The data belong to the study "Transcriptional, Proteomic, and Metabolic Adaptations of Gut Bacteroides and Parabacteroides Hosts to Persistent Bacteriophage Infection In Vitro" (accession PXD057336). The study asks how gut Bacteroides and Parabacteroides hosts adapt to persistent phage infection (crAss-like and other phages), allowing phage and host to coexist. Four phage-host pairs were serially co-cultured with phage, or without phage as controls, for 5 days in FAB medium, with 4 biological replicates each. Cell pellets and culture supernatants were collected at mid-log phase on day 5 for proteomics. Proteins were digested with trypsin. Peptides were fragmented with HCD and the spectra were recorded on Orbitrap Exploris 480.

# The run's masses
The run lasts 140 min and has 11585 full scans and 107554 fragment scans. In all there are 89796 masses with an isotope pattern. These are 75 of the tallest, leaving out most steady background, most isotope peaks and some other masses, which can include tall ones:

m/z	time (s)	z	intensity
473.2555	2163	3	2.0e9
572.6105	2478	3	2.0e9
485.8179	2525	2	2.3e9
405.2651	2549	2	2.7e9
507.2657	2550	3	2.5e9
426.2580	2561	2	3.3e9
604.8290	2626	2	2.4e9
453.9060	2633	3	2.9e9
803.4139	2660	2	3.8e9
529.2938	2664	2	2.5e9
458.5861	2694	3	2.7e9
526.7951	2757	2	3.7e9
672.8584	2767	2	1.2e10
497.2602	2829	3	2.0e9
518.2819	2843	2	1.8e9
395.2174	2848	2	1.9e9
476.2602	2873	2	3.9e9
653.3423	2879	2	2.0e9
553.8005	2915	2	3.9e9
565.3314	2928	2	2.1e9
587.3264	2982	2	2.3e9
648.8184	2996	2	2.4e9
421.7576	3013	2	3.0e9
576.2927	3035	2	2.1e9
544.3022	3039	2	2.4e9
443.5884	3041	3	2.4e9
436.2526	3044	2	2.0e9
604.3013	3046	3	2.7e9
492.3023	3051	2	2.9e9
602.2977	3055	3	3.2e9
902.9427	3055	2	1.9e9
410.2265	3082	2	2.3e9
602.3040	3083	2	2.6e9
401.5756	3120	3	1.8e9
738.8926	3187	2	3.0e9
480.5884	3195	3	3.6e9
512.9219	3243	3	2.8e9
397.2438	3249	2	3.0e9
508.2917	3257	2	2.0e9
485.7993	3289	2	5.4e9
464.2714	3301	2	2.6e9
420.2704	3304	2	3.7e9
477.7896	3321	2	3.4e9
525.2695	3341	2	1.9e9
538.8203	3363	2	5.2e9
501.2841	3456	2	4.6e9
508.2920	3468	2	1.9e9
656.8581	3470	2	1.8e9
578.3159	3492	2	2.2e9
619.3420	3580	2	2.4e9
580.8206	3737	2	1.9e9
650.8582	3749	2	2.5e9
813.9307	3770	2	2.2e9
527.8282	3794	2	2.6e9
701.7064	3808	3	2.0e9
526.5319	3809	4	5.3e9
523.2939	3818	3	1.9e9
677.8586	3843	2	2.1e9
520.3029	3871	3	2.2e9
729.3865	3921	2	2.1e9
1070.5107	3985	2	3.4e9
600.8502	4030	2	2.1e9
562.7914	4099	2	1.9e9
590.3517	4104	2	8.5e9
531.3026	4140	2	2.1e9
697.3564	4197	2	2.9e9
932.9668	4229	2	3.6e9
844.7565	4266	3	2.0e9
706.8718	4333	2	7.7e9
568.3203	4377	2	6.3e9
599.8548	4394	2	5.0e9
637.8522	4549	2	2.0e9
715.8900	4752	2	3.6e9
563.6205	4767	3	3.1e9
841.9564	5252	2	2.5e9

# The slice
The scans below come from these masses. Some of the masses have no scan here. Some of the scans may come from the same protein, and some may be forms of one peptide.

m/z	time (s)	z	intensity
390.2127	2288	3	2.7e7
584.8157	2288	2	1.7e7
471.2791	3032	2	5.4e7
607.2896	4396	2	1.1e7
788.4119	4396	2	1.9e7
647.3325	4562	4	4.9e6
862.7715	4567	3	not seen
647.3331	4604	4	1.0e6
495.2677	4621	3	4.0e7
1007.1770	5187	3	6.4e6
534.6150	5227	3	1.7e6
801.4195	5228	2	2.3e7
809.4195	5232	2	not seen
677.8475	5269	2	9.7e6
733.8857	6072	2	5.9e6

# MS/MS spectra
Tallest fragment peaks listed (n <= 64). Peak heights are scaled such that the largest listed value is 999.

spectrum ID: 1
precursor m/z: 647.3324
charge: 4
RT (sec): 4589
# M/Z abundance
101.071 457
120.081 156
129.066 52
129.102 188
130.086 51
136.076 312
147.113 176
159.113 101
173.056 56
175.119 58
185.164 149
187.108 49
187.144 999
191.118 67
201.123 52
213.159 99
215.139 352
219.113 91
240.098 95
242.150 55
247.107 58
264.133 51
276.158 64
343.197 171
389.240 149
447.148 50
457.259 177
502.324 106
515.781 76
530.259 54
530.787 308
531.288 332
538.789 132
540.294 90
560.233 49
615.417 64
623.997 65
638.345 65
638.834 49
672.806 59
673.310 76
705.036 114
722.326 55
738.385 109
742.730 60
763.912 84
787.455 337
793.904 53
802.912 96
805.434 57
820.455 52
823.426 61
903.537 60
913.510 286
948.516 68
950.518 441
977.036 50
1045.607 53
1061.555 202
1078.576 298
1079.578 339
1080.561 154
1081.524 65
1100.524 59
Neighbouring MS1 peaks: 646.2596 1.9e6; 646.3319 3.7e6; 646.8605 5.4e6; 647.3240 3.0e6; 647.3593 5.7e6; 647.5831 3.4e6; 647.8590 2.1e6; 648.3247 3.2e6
Plausible peptides:
* KGVLRDENDDDSVIPQITPAEFK	0.60
Protein: Acetylglutamate kinase (argB, A0A415NFL9, Bacteroides intestinalis), if the peptide is right
Peak assignments:
- y1 +K, 147.113
- y7, 805.434
- y9^2 +PQ, 515.781
- b12^2, 672.806
- b13^2 +V, 722.326
- y1-H2O, 129.102
- y1-NH3, 130.086
- immonium Q, 101.071
- immonium F, 120.081
- b12^2 iso1, 673.310

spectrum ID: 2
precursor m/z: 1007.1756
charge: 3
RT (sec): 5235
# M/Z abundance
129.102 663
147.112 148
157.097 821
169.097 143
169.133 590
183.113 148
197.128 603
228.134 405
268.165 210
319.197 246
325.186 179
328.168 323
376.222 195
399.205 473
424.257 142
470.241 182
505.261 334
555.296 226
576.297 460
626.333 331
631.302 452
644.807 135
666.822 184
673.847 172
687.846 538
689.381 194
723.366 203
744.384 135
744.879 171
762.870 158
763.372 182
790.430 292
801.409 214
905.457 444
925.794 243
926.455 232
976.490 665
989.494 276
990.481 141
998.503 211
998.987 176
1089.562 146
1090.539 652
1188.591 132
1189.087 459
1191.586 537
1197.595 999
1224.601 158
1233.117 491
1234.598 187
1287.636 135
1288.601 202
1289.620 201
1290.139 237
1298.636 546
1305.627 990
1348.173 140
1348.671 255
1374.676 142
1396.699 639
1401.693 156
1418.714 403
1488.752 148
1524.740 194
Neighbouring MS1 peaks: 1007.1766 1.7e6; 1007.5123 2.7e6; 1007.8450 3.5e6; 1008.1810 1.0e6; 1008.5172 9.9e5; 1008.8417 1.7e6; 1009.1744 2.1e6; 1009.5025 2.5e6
Plausible peptides:
* GVAPVMAPLTHDGAGNLLNTNADTIAGETAK	0.99
Protein: Acetylglutamate kinase (argB, A0A415NFL9, Bacteroides intestinalis)
Peak assignments:
- y1 +K, 147.112
- y3 +TA, 319.197
- y5 +GE, 505.261
- y6 +A, 576.297
- y7 +I, 689.381
- y8 +T, 790.430
- y9 +D, 905.457
- y10 +A, 976.490
- y11 +N, 1090.539
- y12 +T, 1191.586
- y13 +N, 1305.627
- y14 +L, 1418.714
- y24^2, 1197.595
- y25^2 +A, 1233.117
- y26^2 +M, 1298.636
- y27^2 +V, 1348.173
- y28^2 +P, 1396.699
- b2 +GV, 157.097
- b3 +A, 228.134
- b4 +P, 325.186
- b5 +V, 424.257
- b6 +M, 555.296
- b7 +A, 626.333
- b15, 1374.676
- b15^2, 687.846
- b17^2 +NL, 801.409
- b29^2, 1401.693
- y13-NH3, 1288.601
- y13-NH3^2, 644.807
- y24-H2O^2, 1188.591
- y24-NH3^2, 1189.087
- y25-NH3^2, 1224.601
- y26-H2O^2, 1289.620
- a2, 129.102
- int. AP, 169.097
- int. PV-CO, 169.133
- int. PV, 197.128
- int. VAP, 268.165
- int. PVM, 328.168
- int. APVM, 399.205
- y27^2 iso1, 1348.671

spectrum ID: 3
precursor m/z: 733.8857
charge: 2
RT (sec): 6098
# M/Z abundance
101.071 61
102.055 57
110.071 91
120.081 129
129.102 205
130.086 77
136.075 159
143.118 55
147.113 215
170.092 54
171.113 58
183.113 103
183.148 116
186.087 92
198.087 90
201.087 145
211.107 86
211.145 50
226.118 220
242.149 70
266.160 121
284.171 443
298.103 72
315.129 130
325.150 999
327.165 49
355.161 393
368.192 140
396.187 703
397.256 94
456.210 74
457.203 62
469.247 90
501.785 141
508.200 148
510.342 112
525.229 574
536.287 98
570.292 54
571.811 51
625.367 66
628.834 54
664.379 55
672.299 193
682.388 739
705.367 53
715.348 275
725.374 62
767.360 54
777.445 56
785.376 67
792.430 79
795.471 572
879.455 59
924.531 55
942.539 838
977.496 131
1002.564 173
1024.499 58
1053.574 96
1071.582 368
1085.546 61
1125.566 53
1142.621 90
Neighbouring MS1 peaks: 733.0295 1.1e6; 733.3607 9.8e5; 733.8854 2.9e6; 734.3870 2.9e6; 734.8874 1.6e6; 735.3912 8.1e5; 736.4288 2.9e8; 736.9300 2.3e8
Plausible peptides:
* (pyro)-QVNAEFLGDLIHK	0.99
Protein: Acetylglutamate kinase (argB, A0A415NFL9, Bacteroides intestinalis)
Peak assignments:
- y1 +K, 147.113
- y2 +H, 284.171
- y3 +I, 397.256
- y4 +L, 510.342
- y5 +D, 625.367
- y6 +G, 682.388
- y7 +L, 795.471
- y8 +F, 942.539
- y9 +E, 1071.582
- y10 +A, 1142.621
- y10^2, 571.811
- y11^2 +N, 628.834
- b2 +(pyro)-QV, 211.107
- b3 +N, 325.150
- b4 +A, 396.187
- b5 +E, 525.229
- b6 +F, 672.299
- b7 +L, 785.376
- y1-H2O, 129.102
- y1-NH3, 130.086
- y2-H2O, 266.160
- y6-H2O, 664.379
- y8-H2O, 924.531
- y9-H2O, 1053.574
- b5-NH3, 508.200
- a2, 183.113
- a4, 368.192
- prec-NH3^2, 725.374
- int. LG-CO, 143.118
- int. LG, 171.113
- int. NA, 186.087
- int. AE, 201.087
- int. NAE, 315.129
- immonium Q, 101.071
- immonium E, 102.055
- immonium H, 110.071
- immonium F, 120.081

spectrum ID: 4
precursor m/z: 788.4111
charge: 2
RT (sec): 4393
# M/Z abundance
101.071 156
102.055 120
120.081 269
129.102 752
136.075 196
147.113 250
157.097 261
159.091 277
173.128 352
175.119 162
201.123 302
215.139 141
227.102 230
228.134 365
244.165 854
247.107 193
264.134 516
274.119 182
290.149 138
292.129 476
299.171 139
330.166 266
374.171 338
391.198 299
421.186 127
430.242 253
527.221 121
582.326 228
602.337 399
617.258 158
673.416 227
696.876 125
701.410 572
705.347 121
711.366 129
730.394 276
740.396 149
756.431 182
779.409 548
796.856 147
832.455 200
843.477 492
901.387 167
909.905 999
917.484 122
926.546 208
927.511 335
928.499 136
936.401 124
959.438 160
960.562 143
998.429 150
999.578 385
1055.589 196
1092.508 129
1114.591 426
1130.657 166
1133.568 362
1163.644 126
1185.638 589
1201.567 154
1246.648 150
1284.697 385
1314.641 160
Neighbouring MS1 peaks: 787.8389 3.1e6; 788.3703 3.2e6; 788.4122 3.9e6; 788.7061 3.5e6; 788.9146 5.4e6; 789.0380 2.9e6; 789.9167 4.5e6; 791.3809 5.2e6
Plausible peptides:
* QYVADGVIQGGMIPK	0.99
Protein: Acetylglutamate kinase (argB, A0A415NFL9, Bacteroides intestinalis)
Peak assignments:
- y1 +K, 147.113
- y2 +P, 244.165
- y6, 602.337
- y7 +Q, 730.394
- y8 +I, 843.477
- y10 +GV, 999.578
- y11 +D, 1114.591
- y12 +A, 1185.638
- y13 +V, 1284.697
- b2 +QY, 292.129
- b3 +V, 391.198
- y1-H2O, 129.102
- b2-H2O, 274.119
- b3-NH3, 374.171
- b6-NH3, 617.258
- b12-H2O, 1201.567
- b13-H2O, 1314.641
- a1, 101.071
- a2, 264.134
- prec-H2O^2, 779.409
- int. GV, 157.097
- int. IQG, 299.171
- immonium Y, 136.075
Probable co-eluting peptide: RGVAAFVPEWNAENC(cam)IQC(cam)NK (3+), giving y3 421.186, b7 701.410, b9 927.511, y7 936.401

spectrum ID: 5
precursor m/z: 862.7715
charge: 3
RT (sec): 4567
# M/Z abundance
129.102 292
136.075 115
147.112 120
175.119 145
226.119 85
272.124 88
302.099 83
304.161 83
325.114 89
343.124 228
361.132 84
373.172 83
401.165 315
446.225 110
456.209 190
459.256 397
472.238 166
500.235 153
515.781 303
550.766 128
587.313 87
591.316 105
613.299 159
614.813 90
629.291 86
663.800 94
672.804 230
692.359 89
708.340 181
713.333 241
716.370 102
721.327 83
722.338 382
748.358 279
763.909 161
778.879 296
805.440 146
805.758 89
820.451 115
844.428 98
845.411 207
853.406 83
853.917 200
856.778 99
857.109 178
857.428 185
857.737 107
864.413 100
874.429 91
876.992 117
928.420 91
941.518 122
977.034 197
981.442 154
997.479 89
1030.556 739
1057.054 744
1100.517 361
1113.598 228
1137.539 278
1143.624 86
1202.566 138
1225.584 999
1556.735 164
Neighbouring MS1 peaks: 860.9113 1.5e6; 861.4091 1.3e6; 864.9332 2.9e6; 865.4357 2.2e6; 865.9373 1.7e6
Plausible peptides:
* KGVLRDENDDDSVIPQITPAEFK	0.90
Protein: Acetylglutamate kinase (argB, A0A415NFL9, Bacteroides intestinalis)
Peak assignments:
- y1 +K, 147.112
- y5, 591.316
- y6 +T, 692.359
- y7 +I, 805.440
- y9 +PQ, 1030.556
- y9^2, 515.781
- b11^2, 629.291
- b12^2 +S, 672.804
- b13^2 +V, 722.338
- b14^2 +I, 778.879
- y1-H2O, 129.102
- b12-H2O^2, 663.800
- b13-H2O^2, 713.333

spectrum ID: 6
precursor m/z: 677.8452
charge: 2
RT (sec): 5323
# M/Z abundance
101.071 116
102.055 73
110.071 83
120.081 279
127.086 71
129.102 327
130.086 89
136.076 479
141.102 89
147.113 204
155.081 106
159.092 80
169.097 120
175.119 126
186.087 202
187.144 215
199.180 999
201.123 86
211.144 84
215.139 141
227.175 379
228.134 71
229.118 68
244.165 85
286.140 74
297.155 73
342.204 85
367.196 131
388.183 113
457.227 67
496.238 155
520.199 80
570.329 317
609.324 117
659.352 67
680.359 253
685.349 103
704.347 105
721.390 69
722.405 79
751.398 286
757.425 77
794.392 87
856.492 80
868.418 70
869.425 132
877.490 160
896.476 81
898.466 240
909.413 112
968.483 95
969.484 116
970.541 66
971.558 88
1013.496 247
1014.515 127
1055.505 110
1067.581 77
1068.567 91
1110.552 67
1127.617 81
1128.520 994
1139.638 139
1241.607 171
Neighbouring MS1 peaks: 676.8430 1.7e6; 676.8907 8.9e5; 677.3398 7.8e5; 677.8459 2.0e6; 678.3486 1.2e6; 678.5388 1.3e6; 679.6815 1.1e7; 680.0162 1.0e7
Plausible peptides:
* LLDDFAAIEGYK	0.99
Protein: Acetylglutamate kinase (argB, A0A415NFL9, Bacteroides intestinalis)
Peak assignments:
- y1 +K, 147.113
- y3 +GY, 367.196
- y4 +E, 496.238
- y5 +I, 609.324
- y6 +A, 680.359
- y7 +A, 751.398
- y8 +F, 898.466
- y9 +D, 1013.496
- y10 +D, 1128.520
- y11 +L, 1241.607
- b2 +LL, 227.175
- b3 +D, 342.204
- b4 +D, 457.227
- y1-H2O, 129.102
- y1-NH3, 130.086
- a2, 199.180
- int. LD-CO, 201.123
- int. LD, 229.118
- immonium E, 102.055
- immonium F, 120.081
- immonium Y, 136.076

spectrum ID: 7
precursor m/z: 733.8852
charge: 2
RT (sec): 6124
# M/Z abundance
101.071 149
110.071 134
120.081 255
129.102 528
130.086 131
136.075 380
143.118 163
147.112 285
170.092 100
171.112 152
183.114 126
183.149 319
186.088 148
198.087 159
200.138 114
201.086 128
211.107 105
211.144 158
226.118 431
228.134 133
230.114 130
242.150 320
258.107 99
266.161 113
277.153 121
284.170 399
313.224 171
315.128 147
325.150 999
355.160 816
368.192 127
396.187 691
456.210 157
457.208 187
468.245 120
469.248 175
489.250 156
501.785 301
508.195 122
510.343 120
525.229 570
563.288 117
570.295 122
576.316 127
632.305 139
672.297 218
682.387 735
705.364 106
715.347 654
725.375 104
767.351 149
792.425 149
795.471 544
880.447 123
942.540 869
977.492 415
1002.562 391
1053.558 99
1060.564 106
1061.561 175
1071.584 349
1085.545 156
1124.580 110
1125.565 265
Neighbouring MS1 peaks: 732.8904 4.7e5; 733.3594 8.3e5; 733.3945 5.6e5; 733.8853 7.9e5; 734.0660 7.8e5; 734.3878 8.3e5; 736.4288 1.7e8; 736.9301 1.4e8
The same precursor as scan 3 and at about the same time. Shared peaks include scan 3's b6, y1, y2, y4, y6, y7, y8 and y9.
Plausible peptides:
* (pyro)-QVNAEFLGDLIHK	0.99
Protein: Acetylglutamate kinase (argB, A0A415NFL9, Bacteroides intestinalis)
Peak assignments:
- y1 +K, 147.112
- y2 +H, 284.170
- y4 +LI, 510.343
- y6 +GD, 682.387
- y7 +L, 795.471
- y8 +F, 942.540
- y9 +E, 1071.584
- b2 +(pyro)-QV, 211.107
- b3 +N, 325.150
- b4 +A, 396.187
- b5 +E, 525.229
- b6 +F, 672.297
- y1-H2O, 129.102
- y1-NH3, 130.086
- y2-H2O, 266.161
- a2, 183.114
- a4, 368.192
- prec-NH3^2, 725.375
- int. LG-CO, 143.118
- int. LG, 171.112
- int. NA, 186.088
- int. AE, 201.086
- int. NAE, 315.128
- immonium Q, 101.071
- immonium H, 110.071
- immonium F, 120.081

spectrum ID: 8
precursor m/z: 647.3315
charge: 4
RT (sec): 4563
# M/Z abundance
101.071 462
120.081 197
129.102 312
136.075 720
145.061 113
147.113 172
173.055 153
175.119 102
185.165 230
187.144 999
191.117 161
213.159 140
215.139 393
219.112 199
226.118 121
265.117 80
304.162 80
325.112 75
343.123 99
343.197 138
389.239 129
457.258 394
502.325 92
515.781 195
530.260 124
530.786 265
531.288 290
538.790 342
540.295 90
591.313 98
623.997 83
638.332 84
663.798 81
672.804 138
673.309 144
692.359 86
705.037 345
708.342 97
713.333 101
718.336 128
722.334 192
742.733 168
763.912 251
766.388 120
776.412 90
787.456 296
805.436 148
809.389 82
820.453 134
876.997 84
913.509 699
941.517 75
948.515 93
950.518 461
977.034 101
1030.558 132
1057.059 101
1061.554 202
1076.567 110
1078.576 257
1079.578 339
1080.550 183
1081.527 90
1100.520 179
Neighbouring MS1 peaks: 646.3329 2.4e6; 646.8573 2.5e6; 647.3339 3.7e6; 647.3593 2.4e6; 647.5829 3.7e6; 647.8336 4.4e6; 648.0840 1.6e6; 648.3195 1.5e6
Same neutral mass as scan 5, in a different charge state and at about the same time. Shared peaks include scan 5's b12^2, b13^2, y1, y5, y6, y9 and y9^2.
Plausible peptides:
* KGVLRDENDDDSVIPQITPAEFK	0.90
Protein: Acetylglutamate kinase (argB, A0A415NFL9, Bacteroides intestinalis)
Peak assignments:
- y1 +K, 147.113
- y5, 591.313
- y6 +T, 692.359
- y9 +PQI, 1030.558
- y9^2, 515.781
- b12^2, 672.804
- b13^2 +V, 722.334
- y1-H2O, 129.102
- b12-H2O^2, 663.798
- b13-H2O^2, 713.333
- immonium Q, 101.071
- immonium F, 120.081
- b12^2 iso1, 673.309

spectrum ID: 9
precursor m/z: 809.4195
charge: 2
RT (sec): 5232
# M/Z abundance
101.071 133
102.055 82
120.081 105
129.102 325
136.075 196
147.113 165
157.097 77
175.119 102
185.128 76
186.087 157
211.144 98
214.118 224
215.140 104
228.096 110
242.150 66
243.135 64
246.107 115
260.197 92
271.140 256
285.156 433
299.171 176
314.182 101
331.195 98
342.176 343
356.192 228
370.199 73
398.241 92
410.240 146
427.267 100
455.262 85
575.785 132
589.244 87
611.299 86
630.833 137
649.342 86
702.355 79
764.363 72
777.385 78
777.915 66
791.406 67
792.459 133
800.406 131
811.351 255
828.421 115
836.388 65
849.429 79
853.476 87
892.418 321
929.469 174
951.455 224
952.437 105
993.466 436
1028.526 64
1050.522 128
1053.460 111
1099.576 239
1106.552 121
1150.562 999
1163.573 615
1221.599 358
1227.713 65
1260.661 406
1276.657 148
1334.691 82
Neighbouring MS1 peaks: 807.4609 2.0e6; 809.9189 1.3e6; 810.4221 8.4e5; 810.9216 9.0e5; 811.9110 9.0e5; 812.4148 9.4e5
Plausible peptides:
* GVNALGLTGADM(ox)DVIR	0.99
Protein: Acetylglutamate kinase (argB, A0A415NFL9, Bacteroides intestinalis)
Peak assignments:
- y1 +R, 175.119
- y6, 764.363
- y8 +GA, 892.418
- y9 +T, 993.466
- y10 +L, 1106.552
- y11 +G, 1163.573
- y12 +L, 1276.657
- b2 +GV, 157.097
- b3 +N, 271.140
- b4 +A, 342.176
- b5 +L, 455.262
- y8-CH4SO, 828.421
- y9-CH4SO, 929.469
- y11-CH4SO, 1099.576
- a2, 129.102
- a4, 314.182
- a5, 427.267
- prec-H2O^2, 800.406
- int. ALG, 242.150
- int. VNA, 285.156
- int. NAL, 299.171
- int. NALG, 356.192
- int. VNAL, 398.241

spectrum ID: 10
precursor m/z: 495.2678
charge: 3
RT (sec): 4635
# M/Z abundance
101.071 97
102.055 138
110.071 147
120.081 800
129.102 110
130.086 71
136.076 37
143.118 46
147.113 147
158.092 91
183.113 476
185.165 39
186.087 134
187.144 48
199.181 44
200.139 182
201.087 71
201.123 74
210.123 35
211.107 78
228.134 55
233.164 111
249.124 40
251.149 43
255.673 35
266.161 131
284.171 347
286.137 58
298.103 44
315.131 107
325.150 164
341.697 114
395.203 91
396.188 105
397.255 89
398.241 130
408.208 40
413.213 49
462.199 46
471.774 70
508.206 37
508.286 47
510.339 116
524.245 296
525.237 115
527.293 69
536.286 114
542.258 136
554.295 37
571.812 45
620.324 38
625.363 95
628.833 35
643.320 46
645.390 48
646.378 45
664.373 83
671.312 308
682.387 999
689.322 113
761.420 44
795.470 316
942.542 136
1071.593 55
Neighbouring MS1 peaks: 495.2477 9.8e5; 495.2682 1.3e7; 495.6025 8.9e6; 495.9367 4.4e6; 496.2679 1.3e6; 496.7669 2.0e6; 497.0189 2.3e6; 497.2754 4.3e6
Relative to scan 3, the neutral mass is about 17.02 Da heavier. Recurring here: scan 3's y3, y4, y5, y6, y7, y8, y10^2 and y11^2. Moved by the same mass: scan 3's b2 to 228.134, b4 to 413.213, b5 to 542.258, b6 to 689.322.
Plausible peptides:
* QVNAEFLGDLIHK	0.99
Protein: Acetylglutamate kinase (argB, A0A415NFL9, Bacteroides intestinalis)
Peak assignments:
- y1 +K, 147.113
- y2 +H, 284.171
- y3 +I, 397.255
- y4 +L, 510.339
- y4^2, 255.673
- y5 +D, 625.363
- y6 +G, 682.387
- y6^2, 341.697
- y7 +L, 795.470
- y7^2, 398.241
- y8 +F, 942.542
- y8^2, 471.774
- y10^2 +AE, 571.812
- y11^2 +N, 628.833
- b2 +QV, 228.134
- b4 +NA, 413.213
- b5 +E, 542.258
- b6 +F, 689.322
- y1-H2O, 129.102
- y1-NH3, 130.086
- y2-H2O, 266.161
- y6-H2O, 664.373
- y9-H2O^2, 527.293
- y11-NH3^2, 620.324
- b2-H2O, 210.123
- b2-NH3, 211.107
- b3-NH3, 325.150
- b4-H2O, 395.203
- b4-NH3, 396.188
- b5-H2O, 524.245
- b6-H2O, 671.312
- a1, 101.071
- a2, 200.139
- int. NA-CO, 158.092
- int. NA, 186.087
- int. AE, 201.087
- int. IH, 251.149
- int. LGD, 286.137
- int. NAE, 315.131
- int. NAEF, 462.199
- immonium E, 102.055
- immonium H, 110.071
- immonium F, 120.081

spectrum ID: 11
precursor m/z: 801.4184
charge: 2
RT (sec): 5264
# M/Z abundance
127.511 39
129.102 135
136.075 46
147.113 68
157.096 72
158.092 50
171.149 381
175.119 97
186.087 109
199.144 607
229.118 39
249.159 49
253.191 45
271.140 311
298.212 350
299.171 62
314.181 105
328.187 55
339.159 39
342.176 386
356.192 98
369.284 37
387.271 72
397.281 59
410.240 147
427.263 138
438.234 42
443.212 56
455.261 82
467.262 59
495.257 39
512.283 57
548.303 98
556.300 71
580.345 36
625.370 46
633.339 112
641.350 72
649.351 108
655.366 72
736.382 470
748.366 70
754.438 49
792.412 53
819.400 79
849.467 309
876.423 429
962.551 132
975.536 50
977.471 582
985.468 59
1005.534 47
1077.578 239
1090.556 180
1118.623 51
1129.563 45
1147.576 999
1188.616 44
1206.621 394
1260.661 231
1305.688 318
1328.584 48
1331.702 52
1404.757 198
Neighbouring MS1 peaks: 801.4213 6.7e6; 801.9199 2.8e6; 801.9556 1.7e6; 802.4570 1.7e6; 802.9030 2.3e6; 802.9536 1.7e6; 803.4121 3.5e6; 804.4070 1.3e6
Compared with scan 9, this peptide measures about 16.00 Da lighter. Recurring here: scan 9's b2, b3, b4, b5 and y1. Moved by the same mass: that scan's y6 to 748.366, y8 to 876.423, y9 to 977.471, y10 to 1090.556, y11 to 1147.576.
Plausible peptides:
* GVNALGLTGADMDVIR	0.99
Protein: Acetylglutamate kinase (argB, A0A415NFL9, Bacteroides intestinalis)
Peak assignments:
- y1 +R, 175.119
- y3 +VI, 387.271
- y5 +MD, 633.339
- y6 +D, 748.366
- y7 +A, 819.400
- y8 +G, 876.423
- y9 +T, 977.471
- y10 +L, 1090.556
- y11 +G, 1147.576
- y12 +L, 1260.661
- y13 +A, 1331.702
- b2 +GV, 157.096
- b3 +N, 271.140
- b4 +A, 342.176
- b5 +L, 455.261
- b6 +G, 512.283
- b7 +L, 625.370
- y1-NH3, 158.092
- y11-H2O, 1129.563
- b5-NH3, 438.234
- b6-NH3, 495.257
- a2, 129.102
- a4, 314.181
- a5, 427.263
- prec-H2O^2, 792.412
- int. NA, 186.087
- int. NAL, 299.171
- int. DVI, 328.187
- int. NALG, 356.192
Probable co-eluting peptide: VVVVEDLISTGGSSLK (2+), giving y1 147.113, b2 199.144, b3 298.212, b4 397.281, y6 548.303, b6 641.350, y7 649.351, y8 736.382, b7 754.438, y9 849.467, y10 962.551, y11 1077.578, y12 1206.621, y13 1305.688, y14 1404.757

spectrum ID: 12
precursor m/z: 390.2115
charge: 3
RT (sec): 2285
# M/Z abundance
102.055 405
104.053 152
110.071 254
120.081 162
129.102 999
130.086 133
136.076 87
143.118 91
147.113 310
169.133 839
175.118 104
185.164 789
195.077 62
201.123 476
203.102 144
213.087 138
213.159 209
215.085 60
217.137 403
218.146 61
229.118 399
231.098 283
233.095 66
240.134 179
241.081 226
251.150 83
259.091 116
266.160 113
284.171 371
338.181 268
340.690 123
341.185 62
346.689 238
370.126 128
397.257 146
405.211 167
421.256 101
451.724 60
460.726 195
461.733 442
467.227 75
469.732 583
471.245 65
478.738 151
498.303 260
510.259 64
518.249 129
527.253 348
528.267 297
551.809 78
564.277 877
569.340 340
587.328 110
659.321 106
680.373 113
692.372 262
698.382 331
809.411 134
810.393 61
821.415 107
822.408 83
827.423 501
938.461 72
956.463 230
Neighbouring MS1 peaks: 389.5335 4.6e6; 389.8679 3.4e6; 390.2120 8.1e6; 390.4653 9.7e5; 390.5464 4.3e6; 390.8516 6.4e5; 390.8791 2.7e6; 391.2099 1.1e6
Plausible peptides:
* IVEEEATLHK	0.99
Protein: Acetylglutamate kinase (argB, A0A415NFL9, Bacteroides intestinalis)
Peak assignments:
- y1 +K, 147.113
- y2 +H, 284.171
- y3 +L, 397.257
- y4 +T, 498.303
- y5 +A, 569.340
- y6 +E, 698.382
- y7 +E, 827.423
- y8 +E, 956.463
- y8^2, 478.738
- y9^2 +V, 528.267
- b2 +IV, 213.159
- b4 +EE, 471.245
- y1-H2O, 129.102
- y1-NH3, 130.086
- y2-H2O, 266.160
- y6-H2O, 680.373
- y6-H2O^2, 340.690
- y6-NH3^2, 341.185
- y7-H2O, 809.411
- y7-NH3, 810.393
- y7-H2O^2, 405.211
- y8-H2O, 938.461
- y8-H2O^2, 469.732
- a2, 185.164
- immonium E, 102.055
- immonium H, 110.071

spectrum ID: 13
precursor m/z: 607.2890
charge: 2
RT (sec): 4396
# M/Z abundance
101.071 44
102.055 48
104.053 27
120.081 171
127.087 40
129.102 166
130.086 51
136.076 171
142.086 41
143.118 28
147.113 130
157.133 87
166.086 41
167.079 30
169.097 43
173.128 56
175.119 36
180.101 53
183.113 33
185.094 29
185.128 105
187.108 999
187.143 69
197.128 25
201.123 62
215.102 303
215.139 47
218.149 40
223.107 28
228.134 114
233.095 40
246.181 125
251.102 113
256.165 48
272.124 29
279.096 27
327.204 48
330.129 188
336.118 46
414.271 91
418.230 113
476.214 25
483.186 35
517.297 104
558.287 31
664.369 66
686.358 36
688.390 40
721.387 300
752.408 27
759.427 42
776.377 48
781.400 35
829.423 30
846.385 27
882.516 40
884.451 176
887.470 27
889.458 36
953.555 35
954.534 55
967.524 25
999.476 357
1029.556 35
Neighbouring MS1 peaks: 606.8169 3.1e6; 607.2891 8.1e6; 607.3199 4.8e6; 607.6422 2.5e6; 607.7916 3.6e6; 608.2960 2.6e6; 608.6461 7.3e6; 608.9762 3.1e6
Plausible peptides:
* DVDYGFVGDVK	0.99
Protein: Acetylglutamate kinase (argB, A0A415NFL9, Bacteroides intestinalis)
Peak assignments:
- y1 +K, 147.113
- y2 +V, 246.181
- y4 +GD, 418.230
- y5 +V, 517.297
- y6 +F, 664.369
- y7 +G, 721.387
- y8 +Y, 884.451
- y9 +D, 999.476
- b2 +DV, 215.102
- b3 +D, 330.129
- y1-H2O, 129.102
- y1-NH3, 130.086
- a2, 187.108
- int. DY-CO, 251.102
- int. VGD, 272.124
- int. DY, 279.096
- int. DYG, 336.118
- int. DYGF, 483.186
- immonium F, 120.081
- immonium Y, 136.076

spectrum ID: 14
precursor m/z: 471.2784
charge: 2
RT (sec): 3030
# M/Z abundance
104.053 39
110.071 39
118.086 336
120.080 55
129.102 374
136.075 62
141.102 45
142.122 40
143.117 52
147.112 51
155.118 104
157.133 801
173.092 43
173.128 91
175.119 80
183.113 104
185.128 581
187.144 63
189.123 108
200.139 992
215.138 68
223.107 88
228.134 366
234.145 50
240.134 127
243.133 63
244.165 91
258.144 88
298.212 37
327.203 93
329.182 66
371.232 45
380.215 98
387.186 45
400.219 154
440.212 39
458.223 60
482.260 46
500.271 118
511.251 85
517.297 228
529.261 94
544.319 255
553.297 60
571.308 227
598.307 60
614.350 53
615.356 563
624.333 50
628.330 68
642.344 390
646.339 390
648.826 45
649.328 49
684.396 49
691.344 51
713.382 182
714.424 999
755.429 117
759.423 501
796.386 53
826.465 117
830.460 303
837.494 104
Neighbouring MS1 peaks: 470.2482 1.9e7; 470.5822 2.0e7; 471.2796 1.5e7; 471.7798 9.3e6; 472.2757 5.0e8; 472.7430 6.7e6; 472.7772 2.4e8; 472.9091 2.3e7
Plausible peptides:
* NIVAGLQAR	0.55
Protein: Acetylglutamate kinase (argB, A0A415NFL9, Bacteroides intestinalis), if the peptide is right
Peak assignments:
- y1 +R, 175.119
- y5, 544.319
- y6 +A, 615.356
- y7 +V, 714.424
- b2 +NI, 228.134
- b3 +V, 327.203
- a2, 200.139
Probable co-eluting peptide: LAIEKEAAV (2+), giving y1 118.086, b2 185.128, y2 189.123, b3 298.212, y5 517.297, y6 646.339, b6 684.396, b7 755.429, y7 759.423, b8 826.465, y8 830.460

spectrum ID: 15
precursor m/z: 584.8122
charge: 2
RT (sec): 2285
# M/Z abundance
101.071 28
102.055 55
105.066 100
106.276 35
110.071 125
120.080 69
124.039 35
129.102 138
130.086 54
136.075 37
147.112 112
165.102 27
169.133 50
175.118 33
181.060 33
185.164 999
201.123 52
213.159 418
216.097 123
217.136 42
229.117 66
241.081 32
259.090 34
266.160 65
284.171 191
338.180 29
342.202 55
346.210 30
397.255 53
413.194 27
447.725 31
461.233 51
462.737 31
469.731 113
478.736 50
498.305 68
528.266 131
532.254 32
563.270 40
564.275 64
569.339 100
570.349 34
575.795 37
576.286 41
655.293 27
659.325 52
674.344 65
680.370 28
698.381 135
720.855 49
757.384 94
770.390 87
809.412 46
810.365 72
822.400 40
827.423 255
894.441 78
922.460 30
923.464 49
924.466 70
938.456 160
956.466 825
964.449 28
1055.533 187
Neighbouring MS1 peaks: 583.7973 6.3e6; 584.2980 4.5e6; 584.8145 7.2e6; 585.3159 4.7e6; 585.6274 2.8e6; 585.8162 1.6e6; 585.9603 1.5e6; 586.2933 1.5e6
The same neutral mass as scan 12, at another charge and at about the same time. Shared peaks include that scan's y3, y4, y5, y6, y7, y8, y8^2 and y9^2.
Plausible peptides:
* IVEEEATLHK	0.99
Protein: Acetylglutamate kinase (argB, A0A415NFL9, Bacteroides intestinalis)
Peak assignments:
- y1 +K, 147.112
- y2 +H, 284.171
- y3 +L, 397.255
- y4 +T, 498.305
- y5 +A, 569.339
- y6 +E, 698.381
- y7 +E, 827.423
- y8 +E, 956.466
- y8^2, 478.736
- y9 +V, 1055.533
- y9^2, 528.266
- b2 +IV, 213.159
- b3 +E, 342.202
- y1-H2O, 129.102
- y1-NH3, 130.086
- y2-H2O, 266.160
- y6-H2O, 680.370
- y7-H2O, 809.412
- y8-H2O, 938.456
- y8-H2O^2, 469.731
- a2, 185.164
- int. VE-CO, 201.123
- int. VE, 229.117
- int. EE-H2O, 241.081
- int. EE, 259.090
- immonium E, 102.055
- immonium H, 110.071

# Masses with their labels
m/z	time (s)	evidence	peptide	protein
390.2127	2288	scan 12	IVEEEATLHK	argB
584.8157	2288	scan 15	IVEEEATLHK	argB
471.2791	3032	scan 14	NIVAGLQAR (uncertain)	argB, if the peptide is right
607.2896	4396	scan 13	DVDYGFVGDVK	argB
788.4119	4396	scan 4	QYVADGVIQGGMIPK	argB
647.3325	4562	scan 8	KGVLRDENDDDSVIPQITPAEFK	argB
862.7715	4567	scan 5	KGVLRDENDDDSVIPQITPAEFK	argB
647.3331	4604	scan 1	KGVLRDENDDDSVIPQITPAEFK (uncertain)	argB, if the peptide is right
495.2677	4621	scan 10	QVNAEFLGDLIHK	argB
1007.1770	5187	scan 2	GVAPVMAPLTHDGAGNLLNTNADTIAGETAK	argB
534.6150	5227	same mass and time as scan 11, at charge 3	GVNALGLTGADMDVIR	argB
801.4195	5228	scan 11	GVNALGLTGADMDVIR	argB
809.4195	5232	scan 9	GVNALGLTGADM(ox)DVIR	argB
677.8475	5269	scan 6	LLDDFAAIEGYK	argB
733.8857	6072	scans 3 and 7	(pyro)-QVNAEFLGDLIHK	argB

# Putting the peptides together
- Scans 2, 3, 4, 5, 6, 7, 8, 9, 10, 11, 12, 13 and 15: 8 peptides of Acetylglutamate kinase (argB, A0A415NFL9, Bacteroides intestinalis). These scans cover residues 14-35, 93-108, 116-170 and 187-224 of its 257 residues. Scans 1 and 14 may belong here too.